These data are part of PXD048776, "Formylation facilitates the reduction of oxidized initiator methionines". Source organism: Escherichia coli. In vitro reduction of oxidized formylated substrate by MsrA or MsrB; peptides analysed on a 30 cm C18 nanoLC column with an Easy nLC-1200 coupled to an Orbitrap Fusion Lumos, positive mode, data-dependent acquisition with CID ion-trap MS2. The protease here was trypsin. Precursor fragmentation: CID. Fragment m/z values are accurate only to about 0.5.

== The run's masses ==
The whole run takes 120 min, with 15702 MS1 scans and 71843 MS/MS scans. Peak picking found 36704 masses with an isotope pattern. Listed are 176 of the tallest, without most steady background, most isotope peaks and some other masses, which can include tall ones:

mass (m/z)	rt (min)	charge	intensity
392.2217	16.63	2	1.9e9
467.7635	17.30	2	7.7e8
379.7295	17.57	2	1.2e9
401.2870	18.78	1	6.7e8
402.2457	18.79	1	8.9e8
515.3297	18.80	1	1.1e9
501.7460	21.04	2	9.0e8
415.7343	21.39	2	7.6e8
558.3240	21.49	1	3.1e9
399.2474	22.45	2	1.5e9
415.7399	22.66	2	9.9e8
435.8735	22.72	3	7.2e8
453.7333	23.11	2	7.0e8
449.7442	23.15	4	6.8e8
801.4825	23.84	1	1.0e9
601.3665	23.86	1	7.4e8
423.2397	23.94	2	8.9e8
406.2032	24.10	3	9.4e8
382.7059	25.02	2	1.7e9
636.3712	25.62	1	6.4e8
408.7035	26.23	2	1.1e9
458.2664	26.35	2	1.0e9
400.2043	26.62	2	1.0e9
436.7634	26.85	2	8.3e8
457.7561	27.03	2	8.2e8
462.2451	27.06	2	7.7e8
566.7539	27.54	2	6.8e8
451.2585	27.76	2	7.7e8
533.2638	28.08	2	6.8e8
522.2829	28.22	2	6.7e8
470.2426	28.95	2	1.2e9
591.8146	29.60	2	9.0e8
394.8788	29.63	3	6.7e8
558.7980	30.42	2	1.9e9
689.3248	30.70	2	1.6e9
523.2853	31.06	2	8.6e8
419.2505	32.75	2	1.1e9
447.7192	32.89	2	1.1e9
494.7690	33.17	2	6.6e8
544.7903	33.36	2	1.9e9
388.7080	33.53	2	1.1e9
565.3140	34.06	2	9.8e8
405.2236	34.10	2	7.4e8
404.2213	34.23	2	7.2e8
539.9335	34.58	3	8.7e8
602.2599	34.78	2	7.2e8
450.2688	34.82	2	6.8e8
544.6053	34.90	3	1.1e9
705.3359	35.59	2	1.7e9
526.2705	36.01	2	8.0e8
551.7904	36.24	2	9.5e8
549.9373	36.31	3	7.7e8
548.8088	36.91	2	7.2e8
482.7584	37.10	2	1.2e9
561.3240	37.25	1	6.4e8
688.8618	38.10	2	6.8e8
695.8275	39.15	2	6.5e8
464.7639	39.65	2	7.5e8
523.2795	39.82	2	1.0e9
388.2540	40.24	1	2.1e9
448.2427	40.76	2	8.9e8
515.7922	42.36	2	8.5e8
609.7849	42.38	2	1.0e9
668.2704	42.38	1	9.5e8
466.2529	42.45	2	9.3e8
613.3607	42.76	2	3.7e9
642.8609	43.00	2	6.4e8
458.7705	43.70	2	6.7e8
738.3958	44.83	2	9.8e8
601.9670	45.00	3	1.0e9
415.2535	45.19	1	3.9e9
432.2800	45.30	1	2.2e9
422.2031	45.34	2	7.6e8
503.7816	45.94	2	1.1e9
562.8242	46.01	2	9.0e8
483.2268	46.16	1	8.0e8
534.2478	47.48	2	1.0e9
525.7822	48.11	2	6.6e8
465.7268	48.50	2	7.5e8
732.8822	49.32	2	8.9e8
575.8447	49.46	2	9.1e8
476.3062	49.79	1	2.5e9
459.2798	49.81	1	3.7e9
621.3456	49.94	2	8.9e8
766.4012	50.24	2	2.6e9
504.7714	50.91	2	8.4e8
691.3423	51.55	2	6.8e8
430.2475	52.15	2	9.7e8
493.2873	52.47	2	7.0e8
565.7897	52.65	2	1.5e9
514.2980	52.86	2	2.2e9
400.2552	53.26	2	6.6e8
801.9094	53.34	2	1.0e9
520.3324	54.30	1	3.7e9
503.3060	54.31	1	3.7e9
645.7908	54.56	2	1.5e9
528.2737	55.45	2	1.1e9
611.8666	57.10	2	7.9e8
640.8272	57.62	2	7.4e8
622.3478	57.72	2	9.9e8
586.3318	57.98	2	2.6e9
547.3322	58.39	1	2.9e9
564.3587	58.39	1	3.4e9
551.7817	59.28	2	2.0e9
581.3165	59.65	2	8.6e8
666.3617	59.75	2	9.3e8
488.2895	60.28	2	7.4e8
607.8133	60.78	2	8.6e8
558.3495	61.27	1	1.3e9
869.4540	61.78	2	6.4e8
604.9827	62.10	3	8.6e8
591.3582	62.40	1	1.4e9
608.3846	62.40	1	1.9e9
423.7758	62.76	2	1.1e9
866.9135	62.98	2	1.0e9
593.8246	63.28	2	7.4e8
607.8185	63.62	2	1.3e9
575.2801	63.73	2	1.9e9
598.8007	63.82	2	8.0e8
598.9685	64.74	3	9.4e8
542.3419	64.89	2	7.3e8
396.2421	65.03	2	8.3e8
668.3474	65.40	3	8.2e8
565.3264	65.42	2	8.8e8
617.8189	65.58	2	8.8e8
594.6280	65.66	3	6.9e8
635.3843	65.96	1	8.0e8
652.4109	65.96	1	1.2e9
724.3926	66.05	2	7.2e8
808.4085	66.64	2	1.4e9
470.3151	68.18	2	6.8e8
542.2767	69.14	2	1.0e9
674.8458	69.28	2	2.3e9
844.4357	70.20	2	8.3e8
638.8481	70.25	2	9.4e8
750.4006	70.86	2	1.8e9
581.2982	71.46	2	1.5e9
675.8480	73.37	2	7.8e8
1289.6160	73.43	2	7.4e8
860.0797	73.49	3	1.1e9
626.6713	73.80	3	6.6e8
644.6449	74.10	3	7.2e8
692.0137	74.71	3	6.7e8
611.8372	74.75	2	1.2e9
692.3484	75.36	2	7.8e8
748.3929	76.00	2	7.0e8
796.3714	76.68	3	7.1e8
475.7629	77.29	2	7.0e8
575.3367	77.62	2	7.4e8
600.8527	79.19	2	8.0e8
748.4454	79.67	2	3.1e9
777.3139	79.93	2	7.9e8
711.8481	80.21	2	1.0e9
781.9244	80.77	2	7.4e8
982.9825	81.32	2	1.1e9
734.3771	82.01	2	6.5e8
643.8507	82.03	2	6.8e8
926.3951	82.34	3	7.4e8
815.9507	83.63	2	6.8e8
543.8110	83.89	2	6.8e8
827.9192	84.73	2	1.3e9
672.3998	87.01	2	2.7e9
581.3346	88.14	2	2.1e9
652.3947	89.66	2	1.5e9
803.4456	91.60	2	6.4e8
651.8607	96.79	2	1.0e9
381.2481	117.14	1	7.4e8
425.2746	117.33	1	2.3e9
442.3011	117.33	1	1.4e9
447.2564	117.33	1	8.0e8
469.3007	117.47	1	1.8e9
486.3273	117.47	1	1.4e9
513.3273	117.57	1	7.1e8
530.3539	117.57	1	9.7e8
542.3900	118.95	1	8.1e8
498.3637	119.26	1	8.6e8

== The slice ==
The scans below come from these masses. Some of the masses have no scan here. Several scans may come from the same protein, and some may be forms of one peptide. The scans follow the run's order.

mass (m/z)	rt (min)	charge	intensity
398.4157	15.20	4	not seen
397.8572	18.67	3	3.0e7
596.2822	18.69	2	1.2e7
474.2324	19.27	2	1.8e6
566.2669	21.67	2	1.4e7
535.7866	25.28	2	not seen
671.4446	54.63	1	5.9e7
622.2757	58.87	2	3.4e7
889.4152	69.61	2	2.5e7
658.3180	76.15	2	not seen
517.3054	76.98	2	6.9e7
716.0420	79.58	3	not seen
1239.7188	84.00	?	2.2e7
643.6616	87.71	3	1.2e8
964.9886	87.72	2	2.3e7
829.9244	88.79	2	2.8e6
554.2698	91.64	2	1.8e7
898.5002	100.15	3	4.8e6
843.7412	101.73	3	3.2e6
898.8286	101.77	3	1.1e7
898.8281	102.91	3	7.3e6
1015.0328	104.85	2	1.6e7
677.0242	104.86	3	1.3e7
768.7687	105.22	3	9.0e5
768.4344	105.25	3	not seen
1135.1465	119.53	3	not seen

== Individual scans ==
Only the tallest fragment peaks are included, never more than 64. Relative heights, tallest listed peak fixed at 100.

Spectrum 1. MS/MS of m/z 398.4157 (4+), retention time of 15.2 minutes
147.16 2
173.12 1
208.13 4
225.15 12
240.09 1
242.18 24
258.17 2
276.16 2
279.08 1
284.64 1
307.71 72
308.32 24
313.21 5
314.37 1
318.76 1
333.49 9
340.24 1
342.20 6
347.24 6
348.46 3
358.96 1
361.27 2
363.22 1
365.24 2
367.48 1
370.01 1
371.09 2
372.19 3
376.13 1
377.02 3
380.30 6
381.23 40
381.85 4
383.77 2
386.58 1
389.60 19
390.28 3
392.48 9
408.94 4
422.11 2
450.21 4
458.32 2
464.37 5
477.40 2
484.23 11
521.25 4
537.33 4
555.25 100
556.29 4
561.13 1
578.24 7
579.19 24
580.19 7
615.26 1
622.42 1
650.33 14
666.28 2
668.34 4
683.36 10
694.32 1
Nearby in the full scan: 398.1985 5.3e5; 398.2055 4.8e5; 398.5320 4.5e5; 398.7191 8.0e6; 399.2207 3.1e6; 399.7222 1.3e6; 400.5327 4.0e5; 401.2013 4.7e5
Matched peaks: 147.16 = y1 +K | 347.24 = y3 +AE | 484.23 = y4 +H | 313.21 = b6(2+)
Best candidate: SIHGDDDDHDHAEK
How sure: very likely, 90%

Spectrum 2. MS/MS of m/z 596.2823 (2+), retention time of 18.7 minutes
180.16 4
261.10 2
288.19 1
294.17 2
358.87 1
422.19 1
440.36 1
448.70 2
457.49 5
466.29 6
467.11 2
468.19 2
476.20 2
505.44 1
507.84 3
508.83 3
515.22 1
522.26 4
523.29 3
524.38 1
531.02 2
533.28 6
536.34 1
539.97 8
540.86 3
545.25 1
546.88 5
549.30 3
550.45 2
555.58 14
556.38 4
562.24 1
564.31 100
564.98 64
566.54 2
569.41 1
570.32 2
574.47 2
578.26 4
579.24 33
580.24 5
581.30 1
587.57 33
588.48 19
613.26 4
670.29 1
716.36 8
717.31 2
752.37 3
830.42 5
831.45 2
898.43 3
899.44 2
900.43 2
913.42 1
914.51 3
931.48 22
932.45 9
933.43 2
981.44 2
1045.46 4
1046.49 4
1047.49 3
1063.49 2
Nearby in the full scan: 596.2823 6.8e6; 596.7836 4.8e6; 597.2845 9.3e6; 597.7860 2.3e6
Matched peaks: 294.17 = y2 +FK | 522.26 = y5 +GGN | 579.24 = y6 +G | 716.36 = y7 +H | 830.42 = y8 +N | 931.48 = y9 +T | 466.29 = y9(2+) | 261.10 = b2 +LM[+15.9949] | 613.26 = b5 +TNH | 670.29 = b6 +G | 898.43 = b9 +GGN | 1045.46 = b10 +F | 914.51 = y9-17 | 587.57 = precursor-18(2+) | 580.24 = y6 isotope | 717.31 = y7 isotope | 831.45 = y8 isotope | 899.44 = b9 isotope | 932.45 = y9 isotope
Best candidate: LM[+15.9949]TNHGGGNFK
How sure: near certain, 99%

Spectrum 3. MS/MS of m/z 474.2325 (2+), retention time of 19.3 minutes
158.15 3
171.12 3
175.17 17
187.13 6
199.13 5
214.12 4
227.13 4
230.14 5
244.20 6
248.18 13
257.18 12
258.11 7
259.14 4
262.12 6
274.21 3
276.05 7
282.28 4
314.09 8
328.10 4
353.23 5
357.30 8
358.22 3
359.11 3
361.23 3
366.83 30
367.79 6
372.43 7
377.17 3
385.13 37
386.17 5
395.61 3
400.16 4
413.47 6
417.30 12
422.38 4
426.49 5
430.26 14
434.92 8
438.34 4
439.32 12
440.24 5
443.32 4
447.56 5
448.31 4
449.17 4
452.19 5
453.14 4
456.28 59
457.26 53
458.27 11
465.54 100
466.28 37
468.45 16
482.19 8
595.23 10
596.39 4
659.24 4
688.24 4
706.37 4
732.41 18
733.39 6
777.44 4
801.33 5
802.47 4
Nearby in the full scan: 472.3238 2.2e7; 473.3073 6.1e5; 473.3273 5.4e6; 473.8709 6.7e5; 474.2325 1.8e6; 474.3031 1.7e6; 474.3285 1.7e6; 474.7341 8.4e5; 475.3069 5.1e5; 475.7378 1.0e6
Matched peaks: 262.12 = y2 +DK | 482.19 = y4 +GY | 595.23 = y5 +I | 732.41 = y6 +H | 366.83 = y6(2+) | 417.30 = y7(2+) +T | 353.23 = b3 +NTH | 466.28 = b4 +I | 801.33 = b7 +GYD | 244.20 = y2-18 | 199.13 = b2-17 | 449.17 = b4-17 | 465.54 = precursor-18(2+) | 596.39 = y5 isotope | 733.39 = y6 isotope
Best candidate: NTHIGYDK
How sure: near certain, 99%

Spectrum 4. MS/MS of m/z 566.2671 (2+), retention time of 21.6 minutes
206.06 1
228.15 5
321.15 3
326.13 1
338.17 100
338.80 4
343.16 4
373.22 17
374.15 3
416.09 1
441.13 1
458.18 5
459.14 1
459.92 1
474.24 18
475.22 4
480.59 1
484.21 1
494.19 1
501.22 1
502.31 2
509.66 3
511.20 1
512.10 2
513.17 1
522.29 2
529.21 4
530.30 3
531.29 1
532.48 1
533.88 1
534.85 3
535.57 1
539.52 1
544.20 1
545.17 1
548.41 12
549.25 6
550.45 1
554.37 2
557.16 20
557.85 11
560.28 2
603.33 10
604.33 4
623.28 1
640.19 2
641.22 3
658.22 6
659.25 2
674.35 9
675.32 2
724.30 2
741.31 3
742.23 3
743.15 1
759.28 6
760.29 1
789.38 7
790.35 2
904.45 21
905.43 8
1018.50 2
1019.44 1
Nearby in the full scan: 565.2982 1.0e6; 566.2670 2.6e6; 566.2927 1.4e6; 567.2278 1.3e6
Matched peaks: 373.22 = y3 +PTR | 474.24 = y4 +T | 603.33 = y5 +E | 674.35 = y6 +A | 338.17 = y6(2+) | 789.38 = y7 +D | 904.45 = y8 +D | 509.66 = y9(2+) +N | 228.15 = b2 +LN | 343.16 = b3 +D | 458.18 = b4 +D | 529.21 = b5 +A | 658.22 = b6 +E | 759.28 = b7 +T | 641.22 = b6-17 | 741.31 = b7-18 | 742.23 = b7-17 | 557.16 = precursor-18(2+) | 374.15 = y3 isotope | 459.14 = b4 isotope | 475.22 = y4 isotope | 604.33 = y5 isotope | 659.25 = b6 isotope | 675.32 = y6 isotope | 743.15 = b7-17 isotope | 760.29 = b7 isotope | 790.35 = y7 isotope | 905.43 = y8 isotope
Best candidate: LNDDAETPTR
How sure: near certain, 99%

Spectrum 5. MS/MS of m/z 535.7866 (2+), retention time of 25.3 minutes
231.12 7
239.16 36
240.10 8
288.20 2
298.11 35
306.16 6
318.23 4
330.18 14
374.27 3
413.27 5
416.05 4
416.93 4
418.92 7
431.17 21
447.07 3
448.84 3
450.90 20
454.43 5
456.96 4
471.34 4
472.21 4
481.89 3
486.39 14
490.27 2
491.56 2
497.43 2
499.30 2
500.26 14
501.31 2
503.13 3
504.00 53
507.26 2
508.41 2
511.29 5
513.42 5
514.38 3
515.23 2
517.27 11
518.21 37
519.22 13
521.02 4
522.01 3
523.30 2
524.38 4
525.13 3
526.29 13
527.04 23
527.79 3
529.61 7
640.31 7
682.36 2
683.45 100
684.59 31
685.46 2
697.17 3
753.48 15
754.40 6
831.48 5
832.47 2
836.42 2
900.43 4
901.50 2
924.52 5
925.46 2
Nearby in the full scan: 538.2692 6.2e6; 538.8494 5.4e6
Matched peaks: 374.27 = y3 +NLK | 511.29 = y4 +H | 640.31 = y5 +E | 753.48 = y6 +L | 900.43 = y7 +M[+15.9949] | 450.90 = y7(2+) | 486.39 = y8(2+) +A | 318.23 = b3 +VAM[+15.9949] | 431.17 = b4 +L | 924.52 = b8 | 413.27 = b4-18 | 527.04 = precursor-18(2+) | 754.40 = y6 isotope | 901.50 = y7 isotope | 925.46 = b8 isotope
Best candidate: VAM[+15.9949]LEHNLK
How sure: near certain, 99%

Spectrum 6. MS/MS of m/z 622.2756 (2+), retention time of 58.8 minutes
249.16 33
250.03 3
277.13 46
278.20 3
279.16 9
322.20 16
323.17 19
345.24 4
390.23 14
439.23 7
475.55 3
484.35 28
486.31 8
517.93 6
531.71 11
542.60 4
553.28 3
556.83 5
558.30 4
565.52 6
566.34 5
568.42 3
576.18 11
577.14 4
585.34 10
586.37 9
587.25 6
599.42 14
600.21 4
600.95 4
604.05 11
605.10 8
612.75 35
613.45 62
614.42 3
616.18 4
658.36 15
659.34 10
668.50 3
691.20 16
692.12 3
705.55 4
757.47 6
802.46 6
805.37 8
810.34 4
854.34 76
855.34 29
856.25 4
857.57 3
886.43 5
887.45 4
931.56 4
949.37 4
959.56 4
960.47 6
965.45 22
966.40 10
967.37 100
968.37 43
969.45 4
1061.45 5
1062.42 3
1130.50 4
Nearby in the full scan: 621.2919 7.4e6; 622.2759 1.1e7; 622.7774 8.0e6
Matched peaks: 279.16 = y2 +PY | 439.23 = y3 +C[+57.0215] | 576.18 = y4 +H | 691.20 = y5 +D | 854.34 = y6 +Y | 967.37 = y7 +I | 484.35 = y7(2+) | 1130.50 = y8 +Y | 277.13 = b2 +LY | 390.23 = b3 +I | 553.28 = b4 +Y | 805.37 = b6 +DH | 965.45 = b7 +C[+57.0215] | 1062.42 = b8 +P | 531.71 = b8(2+) | 949.37 = y7-18 | 249.16 = a2 | 613.45 = precursor-18(2+) | 577.14 = y4 isotope | 692.12 = y5 isotope | 855.34 = y6 isotope | 966.40 = b7 isotope | 968.37 = y7 isotope
Best candidate: LYIYDHC[+57.0215]PY
How sure: near certain, 99%

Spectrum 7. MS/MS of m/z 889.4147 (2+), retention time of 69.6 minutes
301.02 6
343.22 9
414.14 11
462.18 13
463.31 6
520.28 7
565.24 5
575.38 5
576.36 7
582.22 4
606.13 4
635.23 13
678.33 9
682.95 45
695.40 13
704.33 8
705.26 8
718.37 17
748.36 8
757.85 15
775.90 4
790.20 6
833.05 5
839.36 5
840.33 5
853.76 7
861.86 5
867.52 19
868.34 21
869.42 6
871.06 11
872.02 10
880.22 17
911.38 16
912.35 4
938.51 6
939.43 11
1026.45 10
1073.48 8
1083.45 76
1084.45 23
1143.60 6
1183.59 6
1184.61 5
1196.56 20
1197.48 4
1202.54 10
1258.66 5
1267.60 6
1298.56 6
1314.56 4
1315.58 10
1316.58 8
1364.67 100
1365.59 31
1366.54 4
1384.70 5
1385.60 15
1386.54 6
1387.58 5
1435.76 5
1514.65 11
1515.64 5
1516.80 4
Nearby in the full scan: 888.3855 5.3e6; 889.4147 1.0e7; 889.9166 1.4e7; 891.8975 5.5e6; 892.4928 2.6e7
Matched peaks: 520.28 = y4 | 635.23 = y5 +D | 748.36 = y6 +L | 911.38 = y7 +Y | 1026.45 = y8 +D | 1083.45 = y9 +G | 1196.56 = y10 +L | 1267.60 = y11 +A | 1364.67 = y12 +P | 682.95 = y12(2+) | 1435.76 = y13 +A | 718.37 = y13(2+) | 775.90 = y14(2+) +D | 833.05 = y15(2+) +N | 343.22 = b3 +LND | 414.14 = b4 +A | 582.22 = b6 +PA | 695.40 = b7 +L | 867.52 = b9 +GD | 1143.60 = b11 +YL | 1258.66 = b12 +D | 565.24 = b6-17 | 678.33 = b7-17 | 839.36 = a9 | 880.22 = precursor-18(2+) | 912.35 = y7 isotope | 1084.45 = y9 isotope | 1197.48 = y10 isotope | 1365.59 = y12 isotope
Best candidate: LNDAPALGDYLDEESR
How sure: near certain, 99%

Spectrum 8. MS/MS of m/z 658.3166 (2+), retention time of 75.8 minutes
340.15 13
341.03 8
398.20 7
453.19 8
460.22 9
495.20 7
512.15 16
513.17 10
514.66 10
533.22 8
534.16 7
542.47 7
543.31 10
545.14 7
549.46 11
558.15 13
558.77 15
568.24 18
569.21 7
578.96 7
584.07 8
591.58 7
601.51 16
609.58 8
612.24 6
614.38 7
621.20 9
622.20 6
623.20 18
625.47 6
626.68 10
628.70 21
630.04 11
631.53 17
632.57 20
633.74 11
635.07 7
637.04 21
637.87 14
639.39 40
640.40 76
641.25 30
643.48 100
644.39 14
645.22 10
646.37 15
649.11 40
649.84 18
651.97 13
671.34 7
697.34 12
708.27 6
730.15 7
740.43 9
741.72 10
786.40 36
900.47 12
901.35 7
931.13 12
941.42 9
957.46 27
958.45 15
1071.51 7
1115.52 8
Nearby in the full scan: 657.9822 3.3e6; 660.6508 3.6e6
Matched peaks: 340.15 = y3 +LAH | 453.19 = y4 +L | 568.24 = y5 +D | 639.39 = y6 +A | 786.40 = y7 +F | 900.47 = y8 +N | 957.46 = y9 +G | 1115.52 = y11 +SA | 398.20 = b5-18 | 512.15 = b6-18 | 1071.51 = b11-18 | 649.11 = precursor-18(2+) | 569.21 = y5 isotope | 901.35 = y8 isotope
Best candidate: EASAGNFADLLAH
How sure: near certain, 99%

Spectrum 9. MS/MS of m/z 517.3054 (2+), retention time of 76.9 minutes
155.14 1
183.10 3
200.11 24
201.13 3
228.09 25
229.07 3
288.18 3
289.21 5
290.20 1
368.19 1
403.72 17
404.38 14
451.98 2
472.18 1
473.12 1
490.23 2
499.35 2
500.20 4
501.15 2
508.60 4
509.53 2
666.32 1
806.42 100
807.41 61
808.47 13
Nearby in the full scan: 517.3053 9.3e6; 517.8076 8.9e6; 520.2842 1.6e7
Matched peaks: 368.19 = y3 +HVL | 806.42 = y7 | 403.72 = y7(2+) | 228.09 = b2 +NI | 666.32 = b6 | 200.11 = a2 | 807.41 = y7 isotope
Best candidate: NIPVELHVL
How sure: toss-up, 45%

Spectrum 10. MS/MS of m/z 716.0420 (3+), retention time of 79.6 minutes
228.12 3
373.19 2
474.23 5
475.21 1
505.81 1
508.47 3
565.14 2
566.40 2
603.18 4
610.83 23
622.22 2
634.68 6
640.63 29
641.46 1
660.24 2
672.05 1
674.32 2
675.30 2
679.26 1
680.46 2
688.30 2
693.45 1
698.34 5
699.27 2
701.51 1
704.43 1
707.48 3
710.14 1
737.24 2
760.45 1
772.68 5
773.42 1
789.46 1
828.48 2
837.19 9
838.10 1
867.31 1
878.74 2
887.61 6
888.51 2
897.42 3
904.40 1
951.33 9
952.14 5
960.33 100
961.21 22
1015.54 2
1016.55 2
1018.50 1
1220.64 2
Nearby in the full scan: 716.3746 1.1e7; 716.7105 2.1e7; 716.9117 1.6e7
Relative to scan 4, the neutral mass is about 1014.58 Da heavier. The peaks in common include scan 4's y3, y4 and y5.
Matched peaks: 373.19 = y3 +PTR | 474.23 = y4 +T | 603.18 = y5 +E | 960.33 = y17(2+) | 640.63 = y17(3+) | 228.12 = b2 +NI | 1015.54 = b9 | 508.47 = b9(2+) | 772.68 = b14(2+) | 837.19 = b15(2+) +E | 887.61 = b16(2+) +T | 951.33 = y17-18(2+) or y17-17(2+) | 475.21 = y4 isotope
Best candidate: NIPVELHVLLNDDAETPTR
How sure: near certain, 99%

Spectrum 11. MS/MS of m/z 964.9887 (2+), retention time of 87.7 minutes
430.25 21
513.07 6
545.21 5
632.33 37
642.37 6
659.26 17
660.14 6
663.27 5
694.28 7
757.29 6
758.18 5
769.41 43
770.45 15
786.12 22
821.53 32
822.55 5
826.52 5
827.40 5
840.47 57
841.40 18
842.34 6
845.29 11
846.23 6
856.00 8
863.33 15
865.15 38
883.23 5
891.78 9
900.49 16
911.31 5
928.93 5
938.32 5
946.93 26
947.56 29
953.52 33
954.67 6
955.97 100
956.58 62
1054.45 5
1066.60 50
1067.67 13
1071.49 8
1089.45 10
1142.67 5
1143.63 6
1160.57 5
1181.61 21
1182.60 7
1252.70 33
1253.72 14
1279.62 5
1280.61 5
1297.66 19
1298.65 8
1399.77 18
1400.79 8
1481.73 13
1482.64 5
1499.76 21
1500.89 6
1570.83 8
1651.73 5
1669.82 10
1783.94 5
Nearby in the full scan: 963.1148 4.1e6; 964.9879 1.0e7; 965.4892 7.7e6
Compared with scan 8, the neutral mass is about 613.34 Da heavier. Shifted by that mass: that scan's y3 to 953.52 (y9 here), y4 to 1066.60 (y10 here), y5 to 1181.61 (y11 here), y6 to 1252.70 (y12 here), y7 to 1399.77 (y13 here).
Matched peaks: 430.25 = y4 | 545.21 = y5 +D | 632.33 = y6 +S | 769.41 = y7 +H | 840.47 = y8 +A | 953.52 = y9 +L | 1066.60 = y10 +L | 1181.61 = y11 +D | 1252.70 = y12 +A | 1399.77 = y13 +F | 1570.83 = y15 +GN | 786.12 = y15(2+) | 821.53 = y16(2+) +A | 865.15 = y17(2+) +S | 900.49 = y18(2+) +A | 863.33 = b9 | 1089.45 = b11 +LL | 1160.57 = b12 +A | 1297.66 = b13 +H | 1499.76 = b15 +SD | 1669.82 = b17 +GL | 856.00 = y17-18(2+) | 513.07 = b6-17 | 659.26 = b7-18 | 845.29 = b9-18 | 1071.49 = b11-18 | 1142.67 = b12-18 | 1143.63 = b12-17 | 1279.62 = b13-18 | 1280.61 = b13-17 | 1481.73 = b15-18 | 1651.73 = b17-18 | 955.97 = precursor-18(2+) | 770.45 = y7 isotope | 841.40 = y8 isotope | 954.67 = y9 isotope | 1067.67 = y10 isotope | 1182.60 = y11 isotope | 1253.72 = y12 isotope | 1298.65 = b13 isotope | 1400.79 = y13 isotope | 1500.89 = b15 isotope
Best candidate: EASAGNFADLLAHSDGLIK
How sure: near certain, 99%

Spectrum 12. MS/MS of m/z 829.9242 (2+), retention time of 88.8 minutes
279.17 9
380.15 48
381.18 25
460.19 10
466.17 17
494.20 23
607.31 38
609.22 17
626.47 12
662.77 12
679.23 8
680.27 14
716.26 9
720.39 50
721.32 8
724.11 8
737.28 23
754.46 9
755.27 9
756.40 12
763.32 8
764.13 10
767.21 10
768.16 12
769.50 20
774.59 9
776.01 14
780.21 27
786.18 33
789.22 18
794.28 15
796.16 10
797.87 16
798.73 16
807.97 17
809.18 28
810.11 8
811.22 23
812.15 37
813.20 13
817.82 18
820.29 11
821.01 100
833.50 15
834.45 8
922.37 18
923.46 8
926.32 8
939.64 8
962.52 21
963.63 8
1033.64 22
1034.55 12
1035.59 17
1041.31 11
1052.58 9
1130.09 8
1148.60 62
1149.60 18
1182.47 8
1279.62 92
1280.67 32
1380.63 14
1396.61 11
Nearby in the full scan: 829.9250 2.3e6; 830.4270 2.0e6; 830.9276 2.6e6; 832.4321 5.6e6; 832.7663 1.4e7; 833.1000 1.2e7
Matched peaks: 460.19 = y4 | 607.31 = y5 +M[+15.9949] | 720.39 = y6 +I | 833.50 = y7 +L | 962.52 = y8 +E | 1033.64 = y9 +A | 1148.60 = y10 +D | 737.28 = y13(2+) +PDI | 1052.58 = b10 | 380.15 = b4-18 | 494.20 = b5-17 | 609.22 = b6-17 | 679.23 = b7-18 | 680.27 = b7-17 | 922.37 = b9-17 | 1035.59 = b10-17 | 1182.47 = b11-17 | 1396.61 = b13-17 | 821.01 = precursor-18(2+) | 721.32 = y6 isotope | 834.45 = y7 isotope | 923.46 = b9-17 isotope | 963.63 = y8 isotope | 1149.60 = y10 isotope
Best candidate: QGPDIDAELIM[+15.9949]LTAR
How sure: near certain, 99%

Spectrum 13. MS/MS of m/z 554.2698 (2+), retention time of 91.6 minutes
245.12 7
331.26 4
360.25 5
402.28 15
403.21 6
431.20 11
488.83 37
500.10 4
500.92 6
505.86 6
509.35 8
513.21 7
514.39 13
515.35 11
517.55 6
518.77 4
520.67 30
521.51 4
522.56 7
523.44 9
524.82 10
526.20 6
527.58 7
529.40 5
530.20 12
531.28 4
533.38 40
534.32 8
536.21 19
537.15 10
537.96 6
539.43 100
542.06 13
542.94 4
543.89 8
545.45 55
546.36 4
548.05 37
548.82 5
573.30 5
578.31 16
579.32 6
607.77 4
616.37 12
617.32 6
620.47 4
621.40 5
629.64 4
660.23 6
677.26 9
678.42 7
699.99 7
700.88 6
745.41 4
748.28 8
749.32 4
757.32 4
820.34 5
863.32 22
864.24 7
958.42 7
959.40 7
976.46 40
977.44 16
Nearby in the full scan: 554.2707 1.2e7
Compared with scan 8, this peptide measures about 208.09 Da lighter. Shifted by that mass: scan 8's y4 to 245.12 (y2 here), y5 to 360.25 (y3 here), y6 to 431.20 (y4 here), y7 to 578.31 (y5 here).
Matched peaks: 245.12 = y2 +LL | 360.25 = y3 +D | 431.20 = y4 +A | 578.31 = y5 +F | 820.34 = y8 +AGN | 530.20 = b6 | 677.26 = b7 +F | 748.28 = b8 +A | 863.32 = b9 +D | 976.46 = b10 +L | 513.21 = b6-17 | 660.23 = b7-17 | 958.42 = b10-18 | 545.45 = precursor-18(2+) | 531.28 = b6 isotope | 579.32 = y5 isotope | 864.24 = b9 isotope | 977.44 = b10 isotope
Best candidate: EASAGNFADLL
How sure: near certain, 99%

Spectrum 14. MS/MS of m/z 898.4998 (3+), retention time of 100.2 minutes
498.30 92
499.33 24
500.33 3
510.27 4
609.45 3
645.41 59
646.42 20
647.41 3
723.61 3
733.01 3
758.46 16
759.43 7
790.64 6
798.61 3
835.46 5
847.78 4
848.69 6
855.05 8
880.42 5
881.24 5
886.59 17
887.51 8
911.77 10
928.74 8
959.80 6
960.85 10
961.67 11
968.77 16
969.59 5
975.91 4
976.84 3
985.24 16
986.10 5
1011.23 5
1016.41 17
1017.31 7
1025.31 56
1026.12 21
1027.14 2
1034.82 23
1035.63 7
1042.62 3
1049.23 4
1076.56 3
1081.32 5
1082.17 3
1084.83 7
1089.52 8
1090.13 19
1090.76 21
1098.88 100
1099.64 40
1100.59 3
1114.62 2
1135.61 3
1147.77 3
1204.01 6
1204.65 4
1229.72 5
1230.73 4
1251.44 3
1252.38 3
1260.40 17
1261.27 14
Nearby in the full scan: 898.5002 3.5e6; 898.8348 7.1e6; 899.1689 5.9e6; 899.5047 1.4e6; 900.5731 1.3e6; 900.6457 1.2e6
Matched peaks: 498.30 = y4 | 645.41 = y5 +F | 758.46 = y6 +L | 886.59 = y7 +Q | 1114.62 = y9 +DI | 1229.72 = y10 +D | 1135.61 = b11 | 733.01 = b14(2+) +LSE | 968.77 = b18(2+) | 1025.31 = b19(2+) +L | 1098.88 = b20(2+) +F | 1260.40 = b23(2+) +PLL | 1016.41 = b19-18(2+) or b19-17(2+) | 499.33 = y4 isotope | 646.42 = y5 isotope | 759.43 = y6 isotope | 887.51 = y7 isotope
Best candidate: LIVKPNAVNGELSEDDIQLFPLLR
How sure: near certain, 99%

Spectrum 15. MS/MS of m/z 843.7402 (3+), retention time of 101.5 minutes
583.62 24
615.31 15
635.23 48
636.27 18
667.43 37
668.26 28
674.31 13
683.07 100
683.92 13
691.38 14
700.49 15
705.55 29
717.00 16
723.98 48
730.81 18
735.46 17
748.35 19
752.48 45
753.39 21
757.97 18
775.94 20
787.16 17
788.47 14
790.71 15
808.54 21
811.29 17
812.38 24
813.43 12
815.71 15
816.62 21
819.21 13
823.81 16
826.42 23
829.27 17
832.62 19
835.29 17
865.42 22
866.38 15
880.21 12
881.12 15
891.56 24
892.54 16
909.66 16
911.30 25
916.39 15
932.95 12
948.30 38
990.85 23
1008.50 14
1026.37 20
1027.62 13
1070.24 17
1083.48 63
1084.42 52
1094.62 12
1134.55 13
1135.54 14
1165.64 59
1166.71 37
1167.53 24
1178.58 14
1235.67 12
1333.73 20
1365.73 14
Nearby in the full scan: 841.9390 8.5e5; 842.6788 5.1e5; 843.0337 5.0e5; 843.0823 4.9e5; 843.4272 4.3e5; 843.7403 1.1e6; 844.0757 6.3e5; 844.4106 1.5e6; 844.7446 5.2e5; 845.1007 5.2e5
Against scan 7, this peptide measures about 751.38 Da heavier. The peaks in common include scan 7's y5, y6, y7, y8, y9, y12(2+) and y14(2+). Moved by the same mass: scan 7's b3 to 1094.62 (b10 here), b4 to 1165.64 (b11 here), b6 to 1333.73 (b13 here).
Matched peaks: 635.23 = y5 | 748.35 = y6 +L | 911.30 = y7 +Y | 1026.37 = y8 +D | 1083.48 = y9 +G | 683.07 = y12(2+) +PAL | 775.94 = y14(2+) +DA | 865.42 = b8 | 1094.62 = b10 +ND | 1165.64 = b11 +A | 1333.73 = b13 +PA | 667.43 = b13(2+) | 723.98 = b14(2+) +L | 891.56 = b17(2+) +GDY | 948.30 = b18(2+) +L | 1070.24 = b20(2+) +DE | 1134.55 = b21(2+) +E | 752.48 = b15(2+) or b7 | 636.27 = y5 isotope | 866.38 = b8 isotope | 1084.42 = y9 isotope | 1166.71 = b11 isotope
Best candidate: NPEVQALLNDAPALGDYLDEESR
How sure: near certain, 99%

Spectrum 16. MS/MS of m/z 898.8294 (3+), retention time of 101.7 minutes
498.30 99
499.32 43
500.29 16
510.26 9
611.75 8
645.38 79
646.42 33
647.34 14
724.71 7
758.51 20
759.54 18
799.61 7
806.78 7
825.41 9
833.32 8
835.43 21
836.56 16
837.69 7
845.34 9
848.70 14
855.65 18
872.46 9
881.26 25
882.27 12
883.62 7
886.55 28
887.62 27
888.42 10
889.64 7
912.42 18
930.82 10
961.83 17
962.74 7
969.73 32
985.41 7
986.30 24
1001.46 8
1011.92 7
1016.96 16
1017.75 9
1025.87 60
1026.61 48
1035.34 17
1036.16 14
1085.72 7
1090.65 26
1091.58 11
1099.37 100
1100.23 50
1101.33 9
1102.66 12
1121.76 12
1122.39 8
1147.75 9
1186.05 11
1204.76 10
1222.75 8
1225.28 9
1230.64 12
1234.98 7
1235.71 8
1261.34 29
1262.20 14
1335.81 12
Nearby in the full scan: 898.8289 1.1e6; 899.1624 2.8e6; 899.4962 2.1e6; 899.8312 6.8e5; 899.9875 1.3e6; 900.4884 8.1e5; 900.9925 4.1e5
Relative to scan 14, this peptide measures about 0.99 Da heavier. The peaks in common include scan 14's b20(2+), y4, y5, y6 and y7.
Matched peaks: 498.30 = y4 | 645.38 = y5 +F | 758.51 = y6 +L | 886.55 = y7 +Q | 1234.98 = y22(2+) | 848.70 = b16(2+) | 1025.87 = b19(2+) +IQL | 1099.37 = b20(2+) +F | 1147.75 = b21(2+) +P | 835.43 = b8 or y14-18(2+) | 499.32 = y4 isotope | 646.42 = y5 isotope
Best candidate: LIVKPNAVN[+0.9840]GELSEDDIQLFPLLR
How sure: likely, 65%
Next best: LIVKPN[+0.9840]AVNGELSEDDIQLFPLLR - long shot, 10%; LIVKPNAVNGELSEDDIQ[+0.9840]LFPLLR - long shot, 10%

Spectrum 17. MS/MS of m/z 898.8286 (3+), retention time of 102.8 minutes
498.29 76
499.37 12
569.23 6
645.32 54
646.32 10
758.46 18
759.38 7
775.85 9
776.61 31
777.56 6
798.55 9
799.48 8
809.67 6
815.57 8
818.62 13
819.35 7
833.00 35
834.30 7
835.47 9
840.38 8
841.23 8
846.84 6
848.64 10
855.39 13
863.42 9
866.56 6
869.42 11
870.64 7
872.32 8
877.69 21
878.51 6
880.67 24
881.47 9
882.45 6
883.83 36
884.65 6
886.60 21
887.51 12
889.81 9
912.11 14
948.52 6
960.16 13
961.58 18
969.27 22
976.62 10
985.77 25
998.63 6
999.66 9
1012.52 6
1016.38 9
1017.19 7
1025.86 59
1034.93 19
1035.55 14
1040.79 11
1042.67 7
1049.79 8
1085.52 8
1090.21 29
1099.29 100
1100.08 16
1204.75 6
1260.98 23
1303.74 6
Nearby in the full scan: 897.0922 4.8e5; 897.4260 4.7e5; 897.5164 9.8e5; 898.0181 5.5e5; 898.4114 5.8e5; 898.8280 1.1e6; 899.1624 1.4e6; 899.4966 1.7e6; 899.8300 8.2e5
Relative to scan 14, this peptide measures about 0.99 Da heavier. Shared peaks include that scan's b18(2+), b20(2+), y4, y5, y6 and y7.
Matched peaks: 498.29 = y4 | 645.32 = y5 +F | 758.46 = y6 +L | 886.60 = y7 +Q | 999.66 = y8 +I | 835.47 = b8 | 848.64 = b16(2+) | 969.27 = b18(2+) +IQ | 1025.86 = b19(2+) +L | 1099.29 = b20(2+) +F | 1260.98 = b23(2+) +PLL | 869.42 = y7-17 | 960.16 = b18-18(2+) | 1090.21 = b20-18(2+) | 499.37 = y4 isotope | 646.32 = y5 isotope | 759.38 = y6 isotope | 887.51 = y7 isotope
Best candidate: LIVKPNAVN[+0.9840]GELSEDDIQLFPLLR
How sure: likely, 80%
Next best: LIVKPN[+0.9840]AVNGELSEDDIQLFPLLR - long shot, 5%

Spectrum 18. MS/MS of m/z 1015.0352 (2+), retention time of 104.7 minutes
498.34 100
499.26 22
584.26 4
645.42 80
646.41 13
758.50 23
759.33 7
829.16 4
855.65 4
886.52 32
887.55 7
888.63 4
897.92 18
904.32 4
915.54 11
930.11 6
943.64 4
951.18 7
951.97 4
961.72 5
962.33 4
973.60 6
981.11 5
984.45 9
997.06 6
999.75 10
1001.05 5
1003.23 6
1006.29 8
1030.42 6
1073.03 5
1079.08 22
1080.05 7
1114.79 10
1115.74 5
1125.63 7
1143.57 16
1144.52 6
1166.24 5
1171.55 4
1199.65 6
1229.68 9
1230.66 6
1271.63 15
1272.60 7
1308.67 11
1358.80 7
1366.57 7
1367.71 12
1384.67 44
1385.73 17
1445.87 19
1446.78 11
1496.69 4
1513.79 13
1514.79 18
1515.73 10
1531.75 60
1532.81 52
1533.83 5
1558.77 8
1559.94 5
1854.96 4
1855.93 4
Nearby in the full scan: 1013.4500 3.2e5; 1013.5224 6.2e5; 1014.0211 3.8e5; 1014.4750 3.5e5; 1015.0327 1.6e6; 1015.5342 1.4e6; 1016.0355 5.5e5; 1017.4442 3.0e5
Against scan 14, the neutral mass is about 664.42 Da lighter. Recurring here: scan 14's y4, y5, y6, y7, y9 and y10.
Matched peaks: 498.34 = y4 | 645.42 = y5 +F | 758.50 = y6 +L | 886.52 = y7 +Q | 999.75 = y8 +I | 1114.79 = y9 +D | 1229.68 = y10 +D | 1358.80 = y11 +E | 1445.87 = y12 +S | 1558.77 = y13 +L | 930.11 = y16(2+) +NGE | 584.26 = b6 | 915.54 = b9 +SED | 1030.42 = b10 +D | 1143.57 = b11 +I | 1271.63 = b12 +Q | 1384.67 = b13 +L | 1531.75 = b14 +F | 1854.96 = b17 +PLL | 1125.63 = b11-18 | 1367.71 = b13-17 | 1513.79 = b14-18 | 1514.79 = b14-17 | 1006.29 = precursor-18(2+) | 499.26 = y4 isotope | 646.41 = y5 isotope | 759.33 = y6 isotope | 887.55 = y7 isotope | 1115.74 = y9 isotope | 1144.52 = b11 isotope | 1230.66 = y10 isotope | 1272.60 = b12 isotope | 1385.73 = b13 isotope | 1446.78 = y12 isotope | 1515.73 = b14-17 isotope | 1532.81 = b14 isotope | 1559.94 = y13 isotope | 1855.93 = b17 isotope
Best candidate: AVNGELSEDDIQLFPLLR
How sure: near certain, 99%

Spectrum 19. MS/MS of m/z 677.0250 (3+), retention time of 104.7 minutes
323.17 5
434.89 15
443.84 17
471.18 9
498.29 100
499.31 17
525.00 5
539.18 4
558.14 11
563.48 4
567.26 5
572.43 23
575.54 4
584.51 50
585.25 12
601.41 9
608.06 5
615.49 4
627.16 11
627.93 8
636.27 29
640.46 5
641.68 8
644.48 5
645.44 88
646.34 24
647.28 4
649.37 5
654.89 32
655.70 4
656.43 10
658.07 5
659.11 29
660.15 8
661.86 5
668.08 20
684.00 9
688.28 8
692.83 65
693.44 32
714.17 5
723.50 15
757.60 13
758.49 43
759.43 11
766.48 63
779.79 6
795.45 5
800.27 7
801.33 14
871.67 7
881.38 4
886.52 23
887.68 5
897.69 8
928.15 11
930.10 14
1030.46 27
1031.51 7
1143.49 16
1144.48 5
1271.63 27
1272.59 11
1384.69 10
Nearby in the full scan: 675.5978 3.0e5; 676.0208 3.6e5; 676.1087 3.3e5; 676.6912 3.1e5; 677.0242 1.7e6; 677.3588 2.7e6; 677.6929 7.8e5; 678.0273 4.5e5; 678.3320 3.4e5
The same neutral mass as scan 18, in a different charge state and at about the same time. Shared peaks include that scan's b11, b12, b13, y4, y5, y6, y7 and y16(2+).
Matched peaks: 498.29 = y4 | 645.44 = y5 +F | 323.17 = y5(2+) | 758.49 = y6 +L | 886.52 = y7 +Q | 443.84 = y7(2+) | 558.14 = y9(2+) +DI | 615.49 = y10(2+) +D | 723.50 = y12(2+) +SE | 779.79 = y13(2+) +L | 930.10 = y16(2+) +NGE | 471.18 = b5 | 584.51 = b6 +L | 800.27 = b8 +SE | 1030.46 = b10 +DD | 1143.49 = b11 +I | 572.43 = b11(2+) | 1271.63 = b12 +Q | 636.27 = b12(2+) | 1384.69 = b13 +L | 692.83 = b13(2+) | 766.48 = b14(2+) +F | 871.67 = b16(2+) +PL | 928.15 = b17(2+) +L | 567.26 = b6-17 | 563.48 = b11-18(2+) | 684.00 = b13-18(2+) | 757.60 = b14-18(2+) | 499.31 = y4 isotope | 646.34 = y5 isotope | 759.43 = y6 isotope | 887.68 = y7 isotope | 1031.51 = b10 isotope | 1144.48 = b11 isotope | 1272.59 = b12 isotope
Best candidate: AVNGELSEDDIQLFPLLR
How sure: near certain, 99%

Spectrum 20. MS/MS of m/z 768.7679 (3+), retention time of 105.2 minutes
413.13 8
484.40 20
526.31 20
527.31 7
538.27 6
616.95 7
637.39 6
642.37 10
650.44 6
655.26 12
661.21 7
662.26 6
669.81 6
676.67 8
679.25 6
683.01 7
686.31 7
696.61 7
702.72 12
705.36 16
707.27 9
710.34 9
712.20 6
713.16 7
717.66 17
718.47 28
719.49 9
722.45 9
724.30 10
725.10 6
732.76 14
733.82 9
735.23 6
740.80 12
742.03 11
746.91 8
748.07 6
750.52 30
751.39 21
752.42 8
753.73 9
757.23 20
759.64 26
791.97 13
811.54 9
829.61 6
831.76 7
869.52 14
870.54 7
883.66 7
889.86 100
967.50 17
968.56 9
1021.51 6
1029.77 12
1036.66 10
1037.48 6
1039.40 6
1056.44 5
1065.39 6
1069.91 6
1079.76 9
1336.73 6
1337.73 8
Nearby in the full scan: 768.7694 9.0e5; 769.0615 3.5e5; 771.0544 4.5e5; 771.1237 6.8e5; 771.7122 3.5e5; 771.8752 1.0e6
Matched peaks: 642.37 = y6 | 967.50 = y9 +PEV | 484.40 = y9(2+) | 1337.73 = y12 +IEQ | 889.86 = y16(2+) | 413.13 = b4 | 526.31 = b5 +L | 722.45 = b7 +PV | 869.52 = b8 +F | 1336.73 = b12 | 1029.77 = b19(2+) | 717.66 = b13(2+) or y13(2+) | 968.56 = y9 isotope
Best candidate: LLDALPVFPIEQPEVPEGIVK as its M+1 isotope
How sure: very likely, 95%

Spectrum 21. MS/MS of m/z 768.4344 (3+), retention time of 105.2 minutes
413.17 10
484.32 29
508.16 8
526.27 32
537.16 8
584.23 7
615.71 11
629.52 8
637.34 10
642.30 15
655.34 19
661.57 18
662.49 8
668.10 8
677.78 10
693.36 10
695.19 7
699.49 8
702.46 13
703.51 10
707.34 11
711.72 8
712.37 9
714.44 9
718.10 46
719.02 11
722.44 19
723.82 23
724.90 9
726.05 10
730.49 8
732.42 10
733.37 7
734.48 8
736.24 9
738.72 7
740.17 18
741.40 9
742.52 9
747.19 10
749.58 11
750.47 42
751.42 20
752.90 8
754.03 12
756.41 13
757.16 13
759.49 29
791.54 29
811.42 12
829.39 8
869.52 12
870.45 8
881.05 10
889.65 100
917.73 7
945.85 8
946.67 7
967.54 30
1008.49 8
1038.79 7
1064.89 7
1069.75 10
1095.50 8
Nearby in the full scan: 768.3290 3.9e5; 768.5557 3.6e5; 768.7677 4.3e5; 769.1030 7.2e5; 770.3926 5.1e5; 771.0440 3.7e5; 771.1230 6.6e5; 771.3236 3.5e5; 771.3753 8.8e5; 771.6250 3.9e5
Matched peaks: 642.30 = y6 | 741.40 = y7 +V | 870.45 = y8 +E | 967.54 = y9 +P | 718.10 = y13(2+) | 791.54 = y14(2+) +F | 889.65 = y16(2+) +PV | 413.17 = b4 | 526.27 = b5 +L | 722.44 = b7 +PV | 869.52 = b8 +F
Best candidate: LLDALPVFPIEQPEVPEGIVK
How sure: near certain, 99%

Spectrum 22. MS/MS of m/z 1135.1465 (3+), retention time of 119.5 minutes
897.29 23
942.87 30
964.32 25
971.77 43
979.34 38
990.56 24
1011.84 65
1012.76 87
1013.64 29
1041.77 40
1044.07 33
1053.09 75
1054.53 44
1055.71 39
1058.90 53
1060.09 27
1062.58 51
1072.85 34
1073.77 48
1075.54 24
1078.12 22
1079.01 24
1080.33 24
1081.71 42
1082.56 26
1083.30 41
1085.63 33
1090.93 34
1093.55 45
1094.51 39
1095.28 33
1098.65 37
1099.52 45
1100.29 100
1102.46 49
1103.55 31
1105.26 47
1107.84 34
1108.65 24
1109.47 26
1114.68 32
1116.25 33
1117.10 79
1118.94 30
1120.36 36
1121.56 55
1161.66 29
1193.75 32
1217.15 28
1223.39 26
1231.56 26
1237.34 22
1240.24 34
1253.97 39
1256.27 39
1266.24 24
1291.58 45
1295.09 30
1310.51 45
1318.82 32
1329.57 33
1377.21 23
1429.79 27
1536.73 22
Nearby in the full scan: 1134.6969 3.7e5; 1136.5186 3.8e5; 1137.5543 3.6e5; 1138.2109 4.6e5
Matched peaks: none
Best candidate: no peptide assigned

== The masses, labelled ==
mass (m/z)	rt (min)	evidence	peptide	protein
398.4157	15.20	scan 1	SIHGDDDDHDHAEK	znuA
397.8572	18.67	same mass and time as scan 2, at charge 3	LM[+15.9949]TNHGGGNFK	hisS
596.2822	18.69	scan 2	LM[+15.9949]TNHGGGNFK	hisS
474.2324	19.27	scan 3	NTHIGYDK	fumC
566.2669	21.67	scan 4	LNDDAETPTR	grxB
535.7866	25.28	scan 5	VAM[+15.9949]LEHNLK	fumC
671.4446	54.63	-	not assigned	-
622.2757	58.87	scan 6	LYIYDHC[+57.0215]PY	grxB
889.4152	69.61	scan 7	LNDAPALGDYLDEESR	hisS
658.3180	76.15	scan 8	EASAGNFADLLAH	grxB
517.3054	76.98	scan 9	NIPVELHVL (only a guess)	grxB, if the peptide is right
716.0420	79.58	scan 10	NIPVELHVLLNDDAETPTR	grxB
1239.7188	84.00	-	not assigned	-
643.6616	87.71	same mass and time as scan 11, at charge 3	EASAGNFADLLAHSDGLIK	grxB
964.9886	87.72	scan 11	EASAGNFADLLAHSDGLIK	grxB
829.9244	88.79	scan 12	QGPDIDAELIM[+15.9949]LTAR	hisS
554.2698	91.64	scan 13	EASAGNFADLL	grxB
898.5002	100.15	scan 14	LIVKPNAVNGELSEDDIQLFPLLR	grxB
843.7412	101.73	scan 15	NPEVQALLNDAPALGDYLDEESR	hisS
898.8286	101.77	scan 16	LIVKPNAVN[+0.9840]GELSEDDIQLFPLLR (site uncertain)	grxB
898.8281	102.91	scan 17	LIVKPNAVN[+0.9840]GELSEDDIQLFPLLR (site uncertain)	grxB
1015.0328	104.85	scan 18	AVNGELSEDDIQLFPLLR	grxB
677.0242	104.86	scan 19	AVNGELSEDDIQLFPLLR	grxB
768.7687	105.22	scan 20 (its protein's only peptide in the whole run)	LLDALPVFPIEQPEVPEGIVK as its M+1 isotope	dinG (rests on one peptide)
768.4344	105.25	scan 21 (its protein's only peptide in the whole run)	LLDALPVFPIEQPEVPEGIVK	dinG (rests on one peptide)
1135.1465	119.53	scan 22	not assigned	-

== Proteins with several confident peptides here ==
- Scans 2, 7, 12 and 15: 4 peptides of Histidine--tRNA ligase (hisS, P60908). These scans cover residues 136-150, 212-234 and 360-370 of its 424 residues.
- Scans 3 and 5: 2 peptides of Fumarate hydratase class II (fumC, Q8X769). These scans cover residues 205-213 and 413-420 of its 467 residues.
- Scans 4, 6, 8, 10, 11, 13, 14, 16, 17, 18 and 19: 8 peptides of Glutaredoxin 2 (grxB, P0AC61). These scans cover residues 3-11, 23-41, 127-145 and 157-180 of its 215 residues. Scan 9 may belong here too.